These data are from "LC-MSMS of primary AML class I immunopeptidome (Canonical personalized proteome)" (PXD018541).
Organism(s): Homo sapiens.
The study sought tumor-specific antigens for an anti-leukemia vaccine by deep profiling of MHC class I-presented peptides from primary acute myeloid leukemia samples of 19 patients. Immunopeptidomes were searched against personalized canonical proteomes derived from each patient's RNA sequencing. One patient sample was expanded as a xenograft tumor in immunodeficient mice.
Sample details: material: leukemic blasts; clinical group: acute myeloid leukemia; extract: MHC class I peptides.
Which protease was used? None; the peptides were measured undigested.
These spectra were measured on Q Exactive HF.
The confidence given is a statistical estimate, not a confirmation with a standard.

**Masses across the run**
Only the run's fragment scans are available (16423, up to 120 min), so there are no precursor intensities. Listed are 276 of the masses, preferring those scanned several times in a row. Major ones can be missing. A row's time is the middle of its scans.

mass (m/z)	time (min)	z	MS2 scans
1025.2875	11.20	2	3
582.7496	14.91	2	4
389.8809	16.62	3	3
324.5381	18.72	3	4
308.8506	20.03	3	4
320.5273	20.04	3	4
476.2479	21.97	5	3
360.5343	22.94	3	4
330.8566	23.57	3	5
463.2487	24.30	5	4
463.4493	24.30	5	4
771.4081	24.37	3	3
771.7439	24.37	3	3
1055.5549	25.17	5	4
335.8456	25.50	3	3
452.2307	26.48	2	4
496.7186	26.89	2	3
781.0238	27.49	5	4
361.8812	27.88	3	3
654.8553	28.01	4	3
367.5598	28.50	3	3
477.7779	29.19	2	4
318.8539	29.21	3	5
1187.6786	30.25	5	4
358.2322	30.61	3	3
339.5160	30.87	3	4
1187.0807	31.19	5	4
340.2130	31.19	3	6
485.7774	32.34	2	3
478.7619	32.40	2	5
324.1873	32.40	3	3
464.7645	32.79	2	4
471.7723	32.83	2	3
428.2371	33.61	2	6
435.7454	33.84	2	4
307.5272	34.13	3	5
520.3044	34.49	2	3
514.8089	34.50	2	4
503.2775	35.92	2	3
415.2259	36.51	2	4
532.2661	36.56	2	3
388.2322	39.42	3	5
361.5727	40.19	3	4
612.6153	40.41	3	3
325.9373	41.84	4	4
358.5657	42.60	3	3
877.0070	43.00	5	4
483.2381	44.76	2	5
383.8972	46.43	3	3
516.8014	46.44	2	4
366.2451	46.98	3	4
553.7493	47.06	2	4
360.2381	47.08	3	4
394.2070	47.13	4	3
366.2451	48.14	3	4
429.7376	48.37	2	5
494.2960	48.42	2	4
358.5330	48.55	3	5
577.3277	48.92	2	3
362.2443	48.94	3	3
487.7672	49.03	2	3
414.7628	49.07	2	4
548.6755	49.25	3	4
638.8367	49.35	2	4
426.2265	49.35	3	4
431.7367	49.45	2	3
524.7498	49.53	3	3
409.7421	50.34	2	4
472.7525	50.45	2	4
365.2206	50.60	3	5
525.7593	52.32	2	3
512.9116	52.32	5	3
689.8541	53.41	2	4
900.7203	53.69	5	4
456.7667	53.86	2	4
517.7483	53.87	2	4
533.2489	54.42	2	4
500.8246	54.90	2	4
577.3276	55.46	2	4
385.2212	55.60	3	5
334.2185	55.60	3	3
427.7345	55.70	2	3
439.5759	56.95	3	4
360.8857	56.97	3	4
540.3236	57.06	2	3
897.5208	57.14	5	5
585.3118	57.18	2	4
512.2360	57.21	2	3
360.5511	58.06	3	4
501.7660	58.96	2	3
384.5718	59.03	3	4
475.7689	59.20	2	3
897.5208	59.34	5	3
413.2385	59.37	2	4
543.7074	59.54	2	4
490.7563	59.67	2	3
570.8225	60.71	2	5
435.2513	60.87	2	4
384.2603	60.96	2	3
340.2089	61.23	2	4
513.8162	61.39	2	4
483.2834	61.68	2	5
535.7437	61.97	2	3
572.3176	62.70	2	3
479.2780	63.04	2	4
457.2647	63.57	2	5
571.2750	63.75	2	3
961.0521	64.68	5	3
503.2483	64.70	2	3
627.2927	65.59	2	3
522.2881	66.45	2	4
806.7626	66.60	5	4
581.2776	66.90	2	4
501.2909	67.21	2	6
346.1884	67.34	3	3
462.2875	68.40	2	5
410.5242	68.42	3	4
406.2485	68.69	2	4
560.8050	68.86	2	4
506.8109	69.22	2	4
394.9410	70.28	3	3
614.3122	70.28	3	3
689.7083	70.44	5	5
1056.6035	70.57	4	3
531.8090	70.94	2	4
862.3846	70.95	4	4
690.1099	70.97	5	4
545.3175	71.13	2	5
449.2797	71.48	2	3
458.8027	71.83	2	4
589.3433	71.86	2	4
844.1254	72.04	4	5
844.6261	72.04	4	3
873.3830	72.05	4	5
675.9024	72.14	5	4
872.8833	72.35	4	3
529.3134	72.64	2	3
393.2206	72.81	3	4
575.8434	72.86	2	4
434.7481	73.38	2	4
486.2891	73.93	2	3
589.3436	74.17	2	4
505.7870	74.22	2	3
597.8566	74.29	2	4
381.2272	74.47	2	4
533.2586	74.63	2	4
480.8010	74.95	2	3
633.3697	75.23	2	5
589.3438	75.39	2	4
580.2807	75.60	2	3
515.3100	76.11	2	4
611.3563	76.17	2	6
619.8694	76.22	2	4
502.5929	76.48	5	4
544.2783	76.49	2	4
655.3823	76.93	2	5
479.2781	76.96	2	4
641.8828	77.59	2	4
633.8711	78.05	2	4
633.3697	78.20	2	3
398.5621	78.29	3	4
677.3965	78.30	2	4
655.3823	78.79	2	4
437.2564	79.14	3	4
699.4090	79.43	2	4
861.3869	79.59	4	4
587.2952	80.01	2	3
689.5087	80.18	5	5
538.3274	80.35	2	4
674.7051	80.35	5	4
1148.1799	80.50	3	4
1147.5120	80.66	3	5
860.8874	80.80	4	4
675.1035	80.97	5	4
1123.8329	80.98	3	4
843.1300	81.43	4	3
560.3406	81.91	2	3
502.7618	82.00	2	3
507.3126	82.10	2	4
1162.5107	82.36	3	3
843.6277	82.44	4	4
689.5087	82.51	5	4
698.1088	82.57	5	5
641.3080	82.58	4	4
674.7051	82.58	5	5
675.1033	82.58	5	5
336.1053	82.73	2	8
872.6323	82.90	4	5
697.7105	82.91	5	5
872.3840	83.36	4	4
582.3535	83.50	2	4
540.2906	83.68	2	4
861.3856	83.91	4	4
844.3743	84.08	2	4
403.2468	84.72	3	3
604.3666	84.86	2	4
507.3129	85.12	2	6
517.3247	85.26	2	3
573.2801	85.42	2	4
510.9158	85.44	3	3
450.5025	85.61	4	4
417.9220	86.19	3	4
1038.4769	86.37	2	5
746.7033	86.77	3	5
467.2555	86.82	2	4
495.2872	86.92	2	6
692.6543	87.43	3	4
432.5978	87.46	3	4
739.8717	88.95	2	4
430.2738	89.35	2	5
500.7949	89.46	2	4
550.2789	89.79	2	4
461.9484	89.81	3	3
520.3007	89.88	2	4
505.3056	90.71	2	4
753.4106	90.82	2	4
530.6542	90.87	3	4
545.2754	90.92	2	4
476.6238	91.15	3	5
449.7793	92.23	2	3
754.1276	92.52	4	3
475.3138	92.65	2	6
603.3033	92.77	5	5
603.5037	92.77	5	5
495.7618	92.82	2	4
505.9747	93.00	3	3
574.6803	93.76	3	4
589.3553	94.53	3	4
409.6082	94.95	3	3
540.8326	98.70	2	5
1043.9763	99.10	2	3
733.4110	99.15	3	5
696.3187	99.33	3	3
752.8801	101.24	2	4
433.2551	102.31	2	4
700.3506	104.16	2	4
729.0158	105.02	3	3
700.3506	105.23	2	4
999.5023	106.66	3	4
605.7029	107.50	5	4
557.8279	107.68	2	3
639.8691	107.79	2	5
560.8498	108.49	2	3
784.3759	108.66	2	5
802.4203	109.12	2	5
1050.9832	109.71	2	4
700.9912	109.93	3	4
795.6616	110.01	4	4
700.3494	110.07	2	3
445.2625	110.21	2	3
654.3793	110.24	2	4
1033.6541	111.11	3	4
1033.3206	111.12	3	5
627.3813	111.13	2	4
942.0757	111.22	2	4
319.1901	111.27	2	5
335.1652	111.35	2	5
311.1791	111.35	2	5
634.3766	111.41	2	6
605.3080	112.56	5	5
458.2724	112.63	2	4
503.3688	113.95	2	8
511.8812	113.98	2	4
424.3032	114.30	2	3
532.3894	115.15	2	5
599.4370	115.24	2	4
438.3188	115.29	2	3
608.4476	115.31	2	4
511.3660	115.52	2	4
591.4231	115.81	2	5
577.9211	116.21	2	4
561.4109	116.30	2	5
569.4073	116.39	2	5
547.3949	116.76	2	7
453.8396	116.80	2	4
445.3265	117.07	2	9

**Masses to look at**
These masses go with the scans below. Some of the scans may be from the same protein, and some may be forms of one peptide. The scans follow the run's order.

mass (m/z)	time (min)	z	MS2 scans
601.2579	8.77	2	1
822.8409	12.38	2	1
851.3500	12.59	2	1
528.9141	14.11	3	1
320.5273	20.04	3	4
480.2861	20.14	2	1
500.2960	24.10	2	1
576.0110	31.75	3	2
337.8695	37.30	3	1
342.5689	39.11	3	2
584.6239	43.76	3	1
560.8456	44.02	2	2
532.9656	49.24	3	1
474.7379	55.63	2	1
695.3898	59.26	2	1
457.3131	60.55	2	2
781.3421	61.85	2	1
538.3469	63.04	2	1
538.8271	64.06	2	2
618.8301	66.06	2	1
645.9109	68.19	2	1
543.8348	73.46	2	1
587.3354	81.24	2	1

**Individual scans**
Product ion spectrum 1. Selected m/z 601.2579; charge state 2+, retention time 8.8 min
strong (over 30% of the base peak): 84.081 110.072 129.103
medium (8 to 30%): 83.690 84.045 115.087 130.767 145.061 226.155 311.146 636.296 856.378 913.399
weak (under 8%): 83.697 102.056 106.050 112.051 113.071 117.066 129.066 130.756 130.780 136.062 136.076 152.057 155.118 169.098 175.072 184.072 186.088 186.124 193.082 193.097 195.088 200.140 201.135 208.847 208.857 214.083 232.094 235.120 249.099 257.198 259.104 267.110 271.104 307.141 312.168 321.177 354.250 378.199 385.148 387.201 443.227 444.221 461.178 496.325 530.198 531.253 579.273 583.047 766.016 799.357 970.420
Assignment: SGSGGGYGGGSGKSS
How sure: very strong
Other candidates: nothing close
Protein: Keratin, type I cytoskeletal 9 (KRT9, P35527) (or a close relative), a common contaminant
Interpreted peaks:
ion	m/z
y1	106.050
y2	193.082
y3	321.177
y4	378.199
y7	579.273
y8	636.296
y9	799.357
y10	856.378
y11	913.399
y12	970.420
b2	145.061
b3	232.094
y2-H2O	175.072
b3-H2O	214.083
b4-H2O	271.104
b6-H2O	385.148
a2	117.066
immonium K-NH3	84.081
immonium Y	136.076

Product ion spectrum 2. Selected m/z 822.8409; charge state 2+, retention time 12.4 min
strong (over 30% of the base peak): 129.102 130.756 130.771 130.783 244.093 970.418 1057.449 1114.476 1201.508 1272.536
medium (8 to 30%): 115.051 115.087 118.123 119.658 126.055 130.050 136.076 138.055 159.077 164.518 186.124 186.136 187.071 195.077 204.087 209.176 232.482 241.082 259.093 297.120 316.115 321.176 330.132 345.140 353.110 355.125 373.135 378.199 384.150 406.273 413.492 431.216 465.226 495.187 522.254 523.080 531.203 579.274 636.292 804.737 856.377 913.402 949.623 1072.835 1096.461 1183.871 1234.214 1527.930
Against scan 1, the neutral mass is about 443.17 Da heavier. Shared peaks include scan 1's y3, y4, y7, y8, y10, y11 and y12.
Assignment: GGEEASGSGGGYGGGSGKSS
How sure: very strong
Other candidates: nothing close
Protein: Keratin, type I cytoskeletal 9 (KRT9, P35527) (or a close relative), a common contaminant
Interpreted peaks:
ion	m/z
y3	321.176
y4	378.199
y5	465.226
y6	522.254
y7	579.274
y8	636.292
y10	856.377
y11	913.402
y12	970.418
y13	1057.449
y14	1114.476
y15	1201.508
y16	1272.536
b2	115.051
b3	244.093
b4	373.135
b6	531.203
y14-H2O	1096.461
b4-H2O	355.125
a4	345.140
internal AS	159.077
internal GK	186.124
internal GE	187.071
internal EE-H2O	241.082
internal EE	259.093
internal GEE	316.115
internal EEA	330.132
immonium Y	136.076

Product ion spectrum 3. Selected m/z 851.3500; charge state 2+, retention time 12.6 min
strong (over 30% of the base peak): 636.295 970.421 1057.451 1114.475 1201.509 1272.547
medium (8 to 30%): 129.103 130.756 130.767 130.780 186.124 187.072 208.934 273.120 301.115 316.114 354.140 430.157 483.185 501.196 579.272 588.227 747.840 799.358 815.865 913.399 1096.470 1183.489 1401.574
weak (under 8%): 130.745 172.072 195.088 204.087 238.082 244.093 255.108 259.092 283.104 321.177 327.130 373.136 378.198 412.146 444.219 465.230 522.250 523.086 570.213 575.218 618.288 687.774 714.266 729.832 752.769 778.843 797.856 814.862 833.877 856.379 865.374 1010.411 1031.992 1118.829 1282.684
Relative to scan 2, the neutral mass is about 57.02 Da heavier. The peaks in common include that scan's y8, y10, y11, y12, y13, y14, y15 and y16. Moved by the same mass: scan 2's b2 to 172.072 (b3 here), b3 to 301.115 (b4 here), b4 to 430.157 (b5 here), b6 to 588.227 (b7 here).
Assignment: GGGEEASGSGGGYGGGSGKSS
How sure: very strong
Other candidates: nothing close
Protein: Keratin, type I cytoskeletal 9 (KRT9, P35527) (or a close relative), a common contaminant
Interpreted peaks:
ion	m/z
y3	321.177
y4	378.198
y5	465.230
y6	522.250
y7	579.272
y8	636.295
y9	799.358
y10	856.379
y11	913.399
y12	970.421
y13	1057.451
y14	1114.475
y15	1201.509
y16	1272.547
y17	1401.574
b3	172.072
b4	301.115
b5	430.157
b6	501.196
b7	588.227
y8-H2O	618.288
y14-H2O	1096.470
y15-H2O	1183.489
b4-H2O	283.104
b5-H2O	412.146
b6-H2O	483.185
b7-H2O	570.213
b9-H2O	714.266
a4	273.120
internal GK	186.124
internal GE	187.072
internal GGE	244.093
internal EE	259.092
internal GEE	316.114
internal GGEE	373.136

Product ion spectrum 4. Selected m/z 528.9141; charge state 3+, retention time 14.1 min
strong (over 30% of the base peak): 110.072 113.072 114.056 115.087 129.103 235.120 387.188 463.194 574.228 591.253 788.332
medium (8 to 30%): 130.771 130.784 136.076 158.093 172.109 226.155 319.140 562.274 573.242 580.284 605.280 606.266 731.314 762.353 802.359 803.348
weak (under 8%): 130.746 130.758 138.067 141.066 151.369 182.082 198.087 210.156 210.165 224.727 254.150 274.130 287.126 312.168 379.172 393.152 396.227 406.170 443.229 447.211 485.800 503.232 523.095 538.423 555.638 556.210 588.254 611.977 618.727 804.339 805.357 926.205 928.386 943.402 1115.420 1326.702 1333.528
Assignment: no peptide assigned

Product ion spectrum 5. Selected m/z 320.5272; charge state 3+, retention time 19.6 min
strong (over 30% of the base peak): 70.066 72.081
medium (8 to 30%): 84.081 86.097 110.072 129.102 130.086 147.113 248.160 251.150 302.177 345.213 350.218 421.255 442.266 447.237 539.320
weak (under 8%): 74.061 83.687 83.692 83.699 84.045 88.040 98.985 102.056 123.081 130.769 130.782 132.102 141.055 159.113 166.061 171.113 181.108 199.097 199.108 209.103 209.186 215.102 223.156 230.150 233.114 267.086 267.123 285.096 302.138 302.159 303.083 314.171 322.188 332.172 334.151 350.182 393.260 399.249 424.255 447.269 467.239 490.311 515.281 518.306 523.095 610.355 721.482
Assignment: VLHAPPPTK
How sure: very strong
Other candidates: nothing close
Protein: ETS translocation variant 5 (ETV5, P41161)
Interpreted peaks:
ion	m/z
y1	147.113
y1++	74.061
y2	248.160
y3	345.213
y4	442.266
y5	539.320
y6	610.355
b3	350.218
b4	421.255
b5	518.306
y1-H2O	129.102
y1-NH3	130.086
y2-H2O	230.150
y4-H2O	424.255
a4	393.260
a5	490.311
internal PT-CO	171.113
internal HA-CO	181.108
internal PT	199.108
internal HA	209.103
internal LH-CO	223.156
internal LH	251.150
internal LHA	322.188
immonium P	70.066
immonium V	72.081
immonium K-NH3	84.081
immonium L/I	86.097
immonium H	110.072

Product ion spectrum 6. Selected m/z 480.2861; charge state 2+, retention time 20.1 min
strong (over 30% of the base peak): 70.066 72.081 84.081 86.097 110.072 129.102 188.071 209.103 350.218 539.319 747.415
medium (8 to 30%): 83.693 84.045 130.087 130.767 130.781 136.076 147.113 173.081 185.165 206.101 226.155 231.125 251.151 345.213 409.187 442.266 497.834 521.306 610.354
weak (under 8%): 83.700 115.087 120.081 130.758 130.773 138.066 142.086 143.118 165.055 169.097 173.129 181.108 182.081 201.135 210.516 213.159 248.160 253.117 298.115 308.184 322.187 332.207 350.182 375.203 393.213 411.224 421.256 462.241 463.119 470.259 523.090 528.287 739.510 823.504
Same neutral mass as scan 5, at another charge. The peaks in common include scan 5's b3, b4, y1, y2, y3, y4, y5 and y6.
Assignment: VLHAPPPTK
How sure: very strong
Other candidates: nothing close
Protein: ETS translocation variant 5 (ETV5, P41161)
Interpreted peaks:
ion	m/z
y1	147.113
y2	248.160
y3	345.213
y4	442.266
y5	539.319
y6	610.354
y7	747.415
b2	213.159
b3	350.218
b4	421.256
b6++	308.184
y1-H2O	129.102
y1-NH3	130.087
y5-H2O	521.306
b3-H2O	332.207
a2	185.165
internal AP	169.097
internal HA-CO	181.108
internal HA	209.103
internal LH	251.151
internal LHA	322.187
internal PPPT	393.213
immonium P	70.066
immonium V	72.081
immonium K-NH3	84.081
immonium L/I	86.097
immonium H	110.072

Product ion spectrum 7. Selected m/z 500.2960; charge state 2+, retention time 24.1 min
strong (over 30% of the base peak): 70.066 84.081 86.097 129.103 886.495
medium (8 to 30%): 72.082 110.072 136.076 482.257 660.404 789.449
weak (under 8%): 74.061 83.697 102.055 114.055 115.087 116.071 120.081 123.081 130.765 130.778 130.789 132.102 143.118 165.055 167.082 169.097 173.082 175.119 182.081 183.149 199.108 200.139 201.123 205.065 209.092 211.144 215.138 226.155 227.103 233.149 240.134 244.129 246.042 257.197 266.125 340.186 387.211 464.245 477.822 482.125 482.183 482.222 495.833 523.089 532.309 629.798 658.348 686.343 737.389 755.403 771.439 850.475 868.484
Assignment: LPEKKGNTL
How sure: very strong
Other candidates: nothing close
Protein: Nucleolar protein 16 (NOP16, Q9Y3C1)
Interpreted peaks:
ion	m/z
y1	132.102
y2	233.149
y5	532.309
y6	660.404
y7	789.449
y8	886.495
b2	211.144
b3	340.186
b8	868.484
y2-H2O	215.138
y7-H2O	771.439
b8-H2O	850.475
a2	183.149
internal PE-CO	199.108
internal PE-H2O	209.092
internal PE	227.103
internal KK	257.197
immonium P	70.066
immonium T	74.061
immonium K-NH3	84.081
immonium L/I	86.097
immonium E	102.055

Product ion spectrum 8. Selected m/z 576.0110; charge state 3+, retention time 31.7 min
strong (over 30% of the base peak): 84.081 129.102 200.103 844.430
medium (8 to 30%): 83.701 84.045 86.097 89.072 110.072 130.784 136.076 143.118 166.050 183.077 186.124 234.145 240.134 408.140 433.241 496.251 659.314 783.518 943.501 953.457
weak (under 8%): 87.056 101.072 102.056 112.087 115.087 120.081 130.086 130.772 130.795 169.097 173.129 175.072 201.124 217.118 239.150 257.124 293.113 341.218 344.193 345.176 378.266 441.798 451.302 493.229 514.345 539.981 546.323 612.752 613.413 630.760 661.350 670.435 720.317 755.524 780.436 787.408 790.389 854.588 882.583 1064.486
Assignment: RTKKVGIVGKYGTRY
How sure: very strong
Other candidates: nothing close
Protein: Large ribosomal subunit protein eL43 (RPL37A, P61513)
Interpreted peaks:
ion	m/z
y4	496.251
y5	659.314
y6	787.408
y7	844.430
y8	943.501
b4	514.345
b5	613.413
b6	670.435
b7	783.518
b8	882.583
b8++	441.798
a7	755.524
a8	854.588
immonium K-NH3	84.081
immonium L/I	86.097
immonium R-NH3	112.087
immonium Y	136.076
Probable second peptide in the scan: AQYEDIAQKS/2 at m/z 576.78, with b2 200.103, y2 234.145, y4 433.241, y5 546.323, y6 661.350, b6 720.317, y7 790.389, y8 953.457

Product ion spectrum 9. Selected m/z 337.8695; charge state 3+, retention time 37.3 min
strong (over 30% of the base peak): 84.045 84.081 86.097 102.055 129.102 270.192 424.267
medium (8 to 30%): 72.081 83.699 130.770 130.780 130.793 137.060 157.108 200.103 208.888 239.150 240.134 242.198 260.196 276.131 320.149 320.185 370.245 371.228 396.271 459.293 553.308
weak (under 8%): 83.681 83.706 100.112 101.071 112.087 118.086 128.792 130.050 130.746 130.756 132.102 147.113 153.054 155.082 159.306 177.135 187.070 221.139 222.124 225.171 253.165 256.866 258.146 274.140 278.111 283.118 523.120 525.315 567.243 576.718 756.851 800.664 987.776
Assignment: RLPGEAQKI
How sure: very strong
Other candidates: nothing close
Protein: Brefeldin A-inhibited guanine nucleotide-exchange protein 1 (ARFGEF1, Q9Y6D6) (or a close relative)
Interpreted peaks:
ion	m/z
y1	132.102
y2	260.196
y4	459.293
b2	270.192
b4	424.267
b5	553.308
y3-H2O	370.245
y3-NH3	371.228
b2-NH3	253.165
a2	242.198
a4	396.271
a5	525.315
immonium E-H2O	84.045
immonium K-NH3	84.081
immonium L/I	86.097
immonium Q	101.071
immonium E	102.055
immonium R-NH3	112.087

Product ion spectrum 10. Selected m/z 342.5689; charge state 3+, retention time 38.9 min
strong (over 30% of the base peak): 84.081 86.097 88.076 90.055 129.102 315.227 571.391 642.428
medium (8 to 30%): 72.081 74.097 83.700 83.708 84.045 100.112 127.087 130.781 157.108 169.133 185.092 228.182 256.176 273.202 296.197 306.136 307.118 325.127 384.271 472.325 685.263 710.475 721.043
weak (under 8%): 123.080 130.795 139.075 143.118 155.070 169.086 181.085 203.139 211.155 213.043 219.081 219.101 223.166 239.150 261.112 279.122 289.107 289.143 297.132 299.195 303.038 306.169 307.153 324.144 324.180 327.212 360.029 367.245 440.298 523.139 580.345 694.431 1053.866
Assignment: RVKAVRILA
How sure: very strong
Other candidates: nothing close
Protein: Thioredoxin-interacting protein (TXNIP, Q9H3M7)
Interpreted peaks:
ion	m/z
y1	90.055
y2	203.139
y4	472.325
y5	571.391
y6	642.428
b2	256.176
b3	384.271
b6	710.475
b2-NH3	239.150
b3-NH3	367.245
a2	228.182
internal AVR	327.212
internal AVRI	440.298
immonium V	72.081
immonium K-NH3	84.081
immonium L/I	86.097

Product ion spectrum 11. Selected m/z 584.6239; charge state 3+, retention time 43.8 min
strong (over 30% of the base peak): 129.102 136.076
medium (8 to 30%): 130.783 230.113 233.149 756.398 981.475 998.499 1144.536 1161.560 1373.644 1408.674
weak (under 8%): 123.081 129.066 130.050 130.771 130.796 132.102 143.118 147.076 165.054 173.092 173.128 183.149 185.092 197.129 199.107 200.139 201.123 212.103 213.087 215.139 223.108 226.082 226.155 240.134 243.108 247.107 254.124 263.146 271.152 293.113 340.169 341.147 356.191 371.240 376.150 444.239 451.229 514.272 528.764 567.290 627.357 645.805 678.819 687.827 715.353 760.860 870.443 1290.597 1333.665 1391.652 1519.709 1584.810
Assignment: NRKDIENQYETQIT
How sure: very strong
Other candidates: nothing close
Protein: Keratin, type I cytoskeletal 9 (KRT9, P35527) (or a close relative), a common contaminant
Interpreted peaks:
ion	m/z
y2	233.149
b2	271.152
b4	514.272
b5	627.357
b6	756.398
b7	870.443
b8	998.499
b9	1161.560
b10	1290.597
b10++	645.805
b11	1391.652
b12	1519.709
y2-H2O	215.139
y4-H2O	444.239
b2-NH3	254.124
b8-NH3	981.475
b9-NH3	1144.536
b11-H2O	1373.644
immonium Y	136.076

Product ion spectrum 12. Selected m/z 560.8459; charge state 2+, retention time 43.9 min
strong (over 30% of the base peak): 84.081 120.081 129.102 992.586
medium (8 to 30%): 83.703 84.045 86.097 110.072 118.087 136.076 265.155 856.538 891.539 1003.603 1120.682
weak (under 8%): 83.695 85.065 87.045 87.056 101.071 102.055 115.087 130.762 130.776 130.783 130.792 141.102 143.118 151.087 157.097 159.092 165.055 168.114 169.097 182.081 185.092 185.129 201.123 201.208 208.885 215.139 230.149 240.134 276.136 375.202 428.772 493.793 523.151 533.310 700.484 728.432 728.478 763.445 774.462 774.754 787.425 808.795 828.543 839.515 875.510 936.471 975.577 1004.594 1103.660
Assignment: KTKRTIQFV
How sure: very strong
Other candidates: nothing close
Protein: Tubulin alpha-1A chain (TUBA1A, Q71U36) (or a close relative)
Interpreted peaks:
ion	m/z
y1	118.087
y2	265.155
y6	763.445
y7	891.539
y8	992.586
b2	230.149
b6	728.478
b7	856.538
b7++	428.772
b8	1003.603
y3-H2O	375.202
b7-NH3	839.515
b8-NH3++	493.793
a6	700.484
a7	828.543
precursor	1120.682
immonium Q-NH3	84.045
immonium K-NH3	84.081
immonium L/I	86.097
immonium Q	101.071
immonium F	120.081

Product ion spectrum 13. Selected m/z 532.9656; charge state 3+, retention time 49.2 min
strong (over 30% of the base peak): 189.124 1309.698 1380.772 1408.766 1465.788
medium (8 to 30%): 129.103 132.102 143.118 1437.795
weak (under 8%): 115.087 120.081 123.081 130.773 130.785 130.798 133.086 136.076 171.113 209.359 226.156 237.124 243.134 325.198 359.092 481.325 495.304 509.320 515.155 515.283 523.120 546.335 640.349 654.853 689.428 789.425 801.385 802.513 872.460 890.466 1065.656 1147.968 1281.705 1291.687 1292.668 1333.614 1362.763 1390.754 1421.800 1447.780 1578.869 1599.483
Assignment: APRAIPTTGRGSSGVGL
How sure: strong
Other candidates: nothing close
Protein: DNA replication licensing factor MCM3 (MCM3, P25205)
Interpreted peaks:
ion	m/z
y1	132.102
y2	189.124
y9	789.425
y10	890.466
b3	325.198
b5	509.320
b14	1309.698
b15	1408.766
b16	1465.788
y2-H2O	171.113
y10-H2O	872.460
b14-H2O	1291.687
b14-NH3	1292.668
b15-H2O	1390.754
b16-H2O	1447.780
a5	481.325
a14	1281.705
a15	1380.772
a16	1437.795

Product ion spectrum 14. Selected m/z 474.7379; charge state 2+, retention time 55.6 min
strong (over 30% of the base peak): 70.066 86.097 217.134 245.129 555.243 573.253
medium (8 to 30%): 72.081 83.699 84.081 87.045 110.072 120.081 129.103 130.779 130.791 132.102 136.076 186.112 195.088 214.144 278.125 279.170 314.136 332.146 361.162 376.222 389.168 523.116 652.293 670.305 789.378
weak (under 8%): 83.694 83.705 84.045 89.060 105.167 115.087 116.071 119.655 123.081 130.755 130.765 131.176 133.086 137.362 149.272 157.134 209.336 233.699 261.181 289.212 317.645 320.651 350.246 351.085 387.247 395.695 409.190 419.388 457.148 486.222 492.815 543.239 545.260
Assignment: HGHGPSPFL
How sure: very strong
Other candidates: nothing close
Protein: DNA polymerase delta catalytic subunit (POLD1, P28340)
Interpreted peaks:
ion	m/z
y1	132.102
y2	279.170
y3	376.222
b2	195.088
b3	332.146
b4	389.168
b5	486.222
b6	573.253
b7	670.305
b8++	409.190
b3-H2O	314.136
b6-H2O	555.243
b6-H2O++	278.125
b7-H2O	652.293
a6	545.260
internal PF-CO	217.134
internal PF	245.129
immonium P	70.066
immonium L/I	86.097
immonium H	110.072
immonium F	120.081

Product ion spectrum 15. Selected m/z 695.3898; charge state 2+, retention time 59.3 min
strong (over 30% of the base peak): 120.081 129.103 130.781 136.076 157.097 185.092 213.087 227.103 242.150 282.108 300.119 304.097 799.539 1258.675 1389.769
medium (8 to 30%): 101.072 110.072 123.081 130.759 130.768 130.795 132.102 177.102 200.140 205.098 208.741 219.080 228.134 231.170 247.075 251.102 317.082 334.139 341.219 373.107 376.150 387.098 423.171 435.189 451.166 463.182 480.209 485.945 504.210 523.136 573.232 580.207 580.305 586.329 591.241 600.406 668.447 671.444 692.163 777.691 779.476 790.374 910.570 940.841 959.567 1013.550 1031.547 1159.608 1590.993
Assignment: SPDYQKAKLQVL
How sure: very strong
Other candidates: nothing close
Protein: Membrane-spanning 4-domains subfamily A member 3 (MS4A3, Q96HJ5)
Interpreted peaks:
ion	m/z
y1	132.102
y2	231.170
y5	600.406
y6	671.444
y7	799.539
b2	185.092
b3	300.119
b4	463.182
b5	591.241
b7	790.374
b9	1031.547
b10	1159.608
b10++	580.305
b11	1258.675
y3-H2O	341.219
y8-NH3	910.570
b3-H2O	282.108
b5-H2O	573.232
b9-H2O	1013.550
a2	157.097
a4	435.189
precursor	1389.769
internal PDY	376.150
internal PDYQ	504.210
immonium Q	101.072
immonium Y	136.076

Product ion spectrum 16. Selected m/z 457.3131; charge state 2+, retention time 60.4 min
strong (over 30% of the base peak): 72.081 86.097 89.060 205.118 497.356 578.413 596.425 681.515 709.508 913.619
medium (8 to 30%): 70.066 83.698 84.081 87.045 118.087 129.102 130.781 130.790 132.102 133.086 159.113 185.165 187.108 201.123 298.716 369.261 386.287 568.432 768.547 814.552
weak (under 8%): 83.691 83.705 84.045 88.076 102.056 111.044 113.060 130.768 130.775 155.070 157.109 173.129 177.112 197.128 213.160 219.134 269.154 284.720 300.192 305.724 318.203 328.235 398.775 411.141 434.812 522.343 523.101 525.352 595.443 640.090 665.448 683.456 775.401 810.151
Assignment: RVLKVLSV
How sure: very strong
Other candidates: nothing close
Protein: Catenin beta-1 (CTNNB1, P35222) (or a close relative)
Interpreted peaks:
ion	m/z
y1	118.087
y2	205.118
y3	318.203
b3	369.261
b4	497.356
b5	596.425
b5++	298.716
b6	709.508
b7++	398.775
y2-H2O	187.108
y3-H2O	300.192
b5-H2O	578.413
a5	568.432
a6	681.515
precursor	913.619
internal LS-CO	173.129
internal VL-CO	185.165
internal LS	201.123
internal VL	213.160
immonium V	72.081
immonium K-NH3	84.081
immonium L/I	86.097

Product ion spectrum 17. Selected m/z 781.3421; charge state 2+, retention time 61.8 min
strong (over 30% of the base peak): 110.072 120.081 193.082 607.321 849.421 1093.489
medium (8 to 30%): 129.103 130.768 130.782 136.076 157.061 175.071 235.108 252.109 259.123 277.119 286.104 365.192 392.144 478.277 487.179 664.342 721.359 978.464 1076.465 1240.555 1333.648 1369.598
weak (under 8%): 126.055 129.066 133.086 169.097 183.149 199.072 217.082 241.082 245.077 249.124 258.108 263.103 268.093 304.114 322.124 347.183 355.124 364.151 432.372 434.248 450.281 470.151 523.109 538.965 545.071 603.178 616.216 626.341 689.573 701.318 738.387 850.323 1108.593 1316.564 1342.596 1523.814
Assignment: HNLLEGGQEDFESS
How sure: very strong
Other candidates: nothing close
Protein: Keratin, type I cytoskeletal 9 (KRT9, P35527) (or a close relative), a common contaminant
Interpreted peaks:
ion	m/z
y2	193.082
y3	322.124
b2	252.109
b3	365.192
b4	478.277
b5	607.321
b6	664.342
b7	721.359
b8	849.421
b9	978.464
b10	1093.489
b11	1240.555
b12	1369.598
y2-H2O	175.071
y3-H2O	304.114
b3-H2O	347.183
b10-NH3	1076.465
a4	450.281
internal ES-H2O	199.072
internal ES	217.082
internal DF-CO	235.108
internal ED	245.077
internal FE-CO	249.124
internal QE	258.108
internal DF	263.103
internal FE	277.119
internal FES	364.151
internal EDF	392.144
immonium H	110.072
immonium F	120.081

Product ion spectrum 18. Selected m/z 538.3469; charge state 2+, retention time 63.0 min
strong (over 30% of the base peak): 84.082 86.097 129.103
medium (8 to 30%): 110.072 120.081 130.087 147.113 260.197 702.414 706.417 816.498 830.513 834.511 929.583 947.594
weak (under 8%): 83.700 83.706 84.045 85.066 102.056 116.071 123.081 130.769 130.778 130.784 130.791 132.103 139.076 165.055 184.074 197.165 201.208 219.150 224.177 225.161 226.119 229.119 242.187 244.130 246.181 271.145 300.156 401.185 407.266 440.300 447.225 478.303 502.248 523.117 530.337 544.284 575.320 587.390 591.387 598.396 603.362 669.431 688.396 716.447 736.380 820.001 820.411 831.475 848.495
Assignment: KLKDLAFLK
How sure: very strong
Other candidates: nothing close
Protein: SLC35A4 upstream open reading frame protein (SLC35A4, L0R6Q1)
Interpreted peaks:
ion	m/z
y1	147.113
y2	260.197
y3	407.266
y4	478.303
y5	591.387
y6	706.417
y7	834.511
y8	947.594
b2	242.187
b5	598.396
b6	669.431
b7	816.498
b8	929.583
y1-H2O	129.103
y1-NH3	130.087
b2-H2O	224.177
b2-NH3	225.161
internal DLA	300.156
internal DLAF	447.225
immonium K-NH3	84.082
immonium L/I	86.097
immonium F	120.081

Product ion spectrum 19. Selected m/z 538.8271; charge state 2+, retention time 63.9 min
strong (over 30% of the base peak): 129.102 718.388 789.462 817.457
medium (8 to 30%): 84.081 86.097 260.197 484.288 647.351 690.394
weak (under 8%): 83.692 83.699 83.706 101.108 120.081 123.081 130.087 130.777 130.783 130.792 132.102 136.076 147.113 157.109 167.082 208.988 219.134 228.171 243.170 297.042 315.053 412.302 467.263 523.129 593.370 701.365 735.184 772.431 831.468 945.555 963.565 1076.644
Assignment: RVIDYAVKI
How sure: very strong
Other candidates: nothing close
Protein: Electron transfer flavoprotein subunit beta (ETFB, P38117)
Interpreted peaks:
ion	m/z
y1	132.102
y2	260.197
y5	593.370
b4	484.288
b5	647.351
b6	718.388
b7	817.457
b8	945.555
y2-NH3	243.170
b4-NH3	467.263
b6-NH3	701.365
a6	690.394
a7	789.462
precursor	1076.644
internal VK	228.171
immonium K-NH3	84.081
immonium L/I	86.097
immonium K	101.108
immonium Y	136.076

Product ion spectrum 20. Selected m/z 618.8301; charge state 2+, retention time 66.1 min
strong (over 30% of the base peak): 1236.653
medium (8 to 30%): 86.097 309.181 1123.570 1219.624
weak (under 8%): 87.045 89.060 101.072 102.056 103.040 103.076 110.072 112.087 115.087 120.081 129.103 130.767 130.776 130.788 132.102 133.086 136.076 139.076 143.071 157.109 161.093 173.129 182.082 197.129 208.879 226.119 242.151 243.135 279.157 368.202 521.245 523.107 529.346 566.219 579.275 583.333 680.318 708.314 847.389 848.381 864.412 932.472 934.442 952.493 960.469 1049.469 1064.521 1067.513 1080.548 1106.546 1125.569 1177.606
Assignment: RQYMERLQL
How sure: very strong
Other candidates: nothing close
Protein: Metaxin-1 (MTX1, Q13505)
Interpreted peaks:
ion	m/z
y1	132.102
y4	529.346
y7	952.493
y8	1080.548
b4	579.275
b5	708.314
b6	864.412
y2-H2O	242.151
y2-NH3	243.135
b6-NH3	847.389
b7-NH3	960.469
a5	680.318
precursor	1236.653
immonium L/I	86.097
immonium Q	101.072
immonium E	102.056
immonium R-NH3	112.087
immonium Y	136.076

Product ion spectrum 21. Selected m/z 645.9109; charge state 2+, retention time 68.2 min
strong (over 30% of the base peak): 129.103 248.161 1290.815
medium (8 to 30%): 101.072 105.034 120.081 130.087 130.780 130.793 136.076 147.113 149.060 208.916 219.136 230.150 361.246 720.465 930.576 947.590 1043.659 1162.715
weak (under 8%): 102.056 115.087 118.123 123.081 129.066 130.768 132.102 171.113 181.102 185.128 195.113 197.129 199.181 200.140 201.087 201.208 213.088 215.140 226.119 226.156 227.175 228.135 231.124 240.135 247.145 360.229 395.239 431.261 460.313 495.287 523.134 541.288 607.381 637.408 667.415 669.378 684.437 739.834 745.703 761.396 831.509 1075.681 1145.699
Assignment: KSKNILFVITK
How sure: very strong
Other candidates: nothing close
Protein: Nascent polypeptide-associated complex subunit alpha (NACA, Q13765) (or a close relative)
Interpreted peaks:
ion	m/z
y1	147.113
y2	248.161
y3	361.246
y4	460.313
y5	607.381
y6	720.465
y8	947.590
y9	1075.681
y10	1162.715
b6	684.437
b7	831.509
b8	930.576
b9	1043.659
y1-H2O	129.103
y1-NH3	130.087
y2-H2O	230.150
y10-NH3	1145.699
b6-NH3	667.415
precursor	1290.815
internal LFV	360.229
immonium F	120.081

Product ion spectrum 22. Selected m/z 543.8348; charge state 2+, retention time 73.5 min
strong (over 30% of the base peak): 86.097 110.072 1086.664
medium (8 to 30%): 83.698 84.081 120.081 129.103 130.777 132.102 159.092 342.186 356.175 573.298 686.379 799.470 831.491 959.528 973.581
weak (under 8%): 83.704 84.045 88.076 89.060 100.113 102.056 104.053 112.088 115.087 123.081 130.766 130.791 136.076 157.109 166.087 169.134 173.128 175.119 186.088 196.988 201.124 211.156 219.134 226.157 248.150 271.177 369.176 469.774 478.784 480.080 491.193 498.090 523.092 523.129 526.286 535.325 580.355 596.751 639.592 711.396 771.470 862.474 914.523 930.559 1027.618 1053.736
Assignment: RVTSELLRL
How sure: strong
Other candidates: nothing close
Protein: Beta-mannosidase (MANBA, O00462)
Interpreted peaks:
ion	m/z
y1	132.102
y7	831.491
y8	930.559
b5	573.298
b6	686.379
b7	799.470
y2-NH3	271.177
b8-NH3++	469.774
a7	771.470
precursor-NH3++	535.325
precursor	1086.664
immonium E-H2O	84.045
immonium L/I	86.097
immonium E	102.056
immonium R-NH3	112.088

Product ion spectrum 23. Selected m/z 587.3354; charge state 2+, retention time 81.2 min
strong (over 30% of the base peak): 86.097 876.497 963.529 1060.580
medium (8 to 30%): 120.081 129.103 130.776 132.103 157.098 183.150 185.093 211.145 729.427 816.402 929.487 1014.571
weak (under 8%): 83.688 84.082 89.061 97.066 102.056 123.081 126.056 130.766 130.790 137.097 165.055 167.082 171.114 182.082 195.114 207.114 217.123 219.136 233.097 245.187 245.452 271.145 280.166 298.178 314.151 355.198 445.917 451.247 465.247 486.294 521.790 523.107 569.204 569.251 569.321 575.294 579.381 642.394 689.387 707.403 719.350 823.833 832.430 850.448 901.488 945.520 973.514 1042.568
Assignment: LPICM[Oxidation]LELLL
How sure: very strong
Other candidates: nothing close
Protein: Putative adrenomedullin-5-like protein (ADM5, C9JUS6)
Interpreted peaks:
ion	m/z
y1	132.103
y2	245.187
y7	850.448
y8	963.529
y9	1060.580
b2	211.145
b7	816.402
b8	929.487
b9	1042.568
y6-H2O	729.427
y7-H2O	832.430
y8-H2O	945.520
a2	183.150
a8	901.488
a9	1014.571
immonium L/I	86.097
immonium E	102.056

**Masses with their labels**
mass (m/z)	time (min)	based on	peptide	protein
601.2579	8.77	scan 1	SGSGGGYGGGSGKSS	KRT9 (or a close relative), a contaminant
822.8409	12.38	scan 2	GGEEASGSGGGYGGGSGKSS	KRT9 (or a close relative), a contaminant
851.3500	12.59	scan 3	GGGEEASGSGGGYGGGSGKSS	KRT9 (or a close relative), a contaminant
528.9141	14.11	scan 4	unlabelled	-
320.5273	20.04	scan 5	VLHAPPPTK	ETV5
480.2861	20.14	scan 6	VLHAPPPTK	ETV5
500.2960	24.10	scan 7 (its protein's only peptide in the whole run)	LPEKKGNTL	NOP16 (rests on one peptide)
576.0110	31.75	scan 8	RTKKVGIVGKYGTRY	RPL37A
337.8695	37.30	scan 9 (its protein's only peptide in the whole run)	RLPGEAQKI	ARFGEF1 (or a close relative) (rests on one peptide)
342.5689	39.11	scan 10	RVKAVRILA	TXNIP
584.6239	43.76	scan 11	NRKDIENQYETQIT	KRT9 (or a close relative), a contaminant
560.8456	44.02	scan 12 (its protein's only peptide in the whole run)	KTKRTIQFV	TUBA1A (or a close relative) (rests on one peptide)
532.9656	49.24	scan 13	APRAIPTTGRGSSGVGL	MCM3
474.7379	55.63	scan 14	HGHGPSPFL	POLD1
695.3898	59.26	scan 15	SPDYQKAKLQVL	MS4A3
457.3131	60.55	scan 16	RVLKVLSV	CTNNB1 (or a close relative)
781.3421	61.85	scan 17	HNLLEGGQEDFESS	KRT9 (or a close relative), a contaminant
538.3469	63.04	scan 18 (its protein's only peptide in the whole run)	KLKDLAFLK	SLC35A4 (rests on one peptide)
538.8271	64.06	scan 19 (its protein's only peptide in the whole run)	RVIDYAVKI	ETFB (rests on one peptide)
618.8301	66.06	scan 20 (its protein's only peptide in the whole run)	RQYMERLQL	MTX1 (rests on one peptide)
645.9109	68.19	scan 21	KSKNILFVITK	NACA (or a close relative)
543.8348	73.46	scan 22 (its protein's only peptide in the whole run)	RVTSELLRL	MANBA (rests on one peptide)
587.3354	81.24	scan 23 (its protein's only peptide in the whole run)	LPICM[Oxidation]LELLL	ADM5 (rests on one peptide)

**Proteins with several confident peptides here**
- Scans 1, 2, 3, 11 and 17: 5 peptides of Keratin, type I cytoskeletal 9 (KRT9, P35527), a common contaminant. These scans cover residues 337-350, 455-468 and 601-621 of its 623 residues.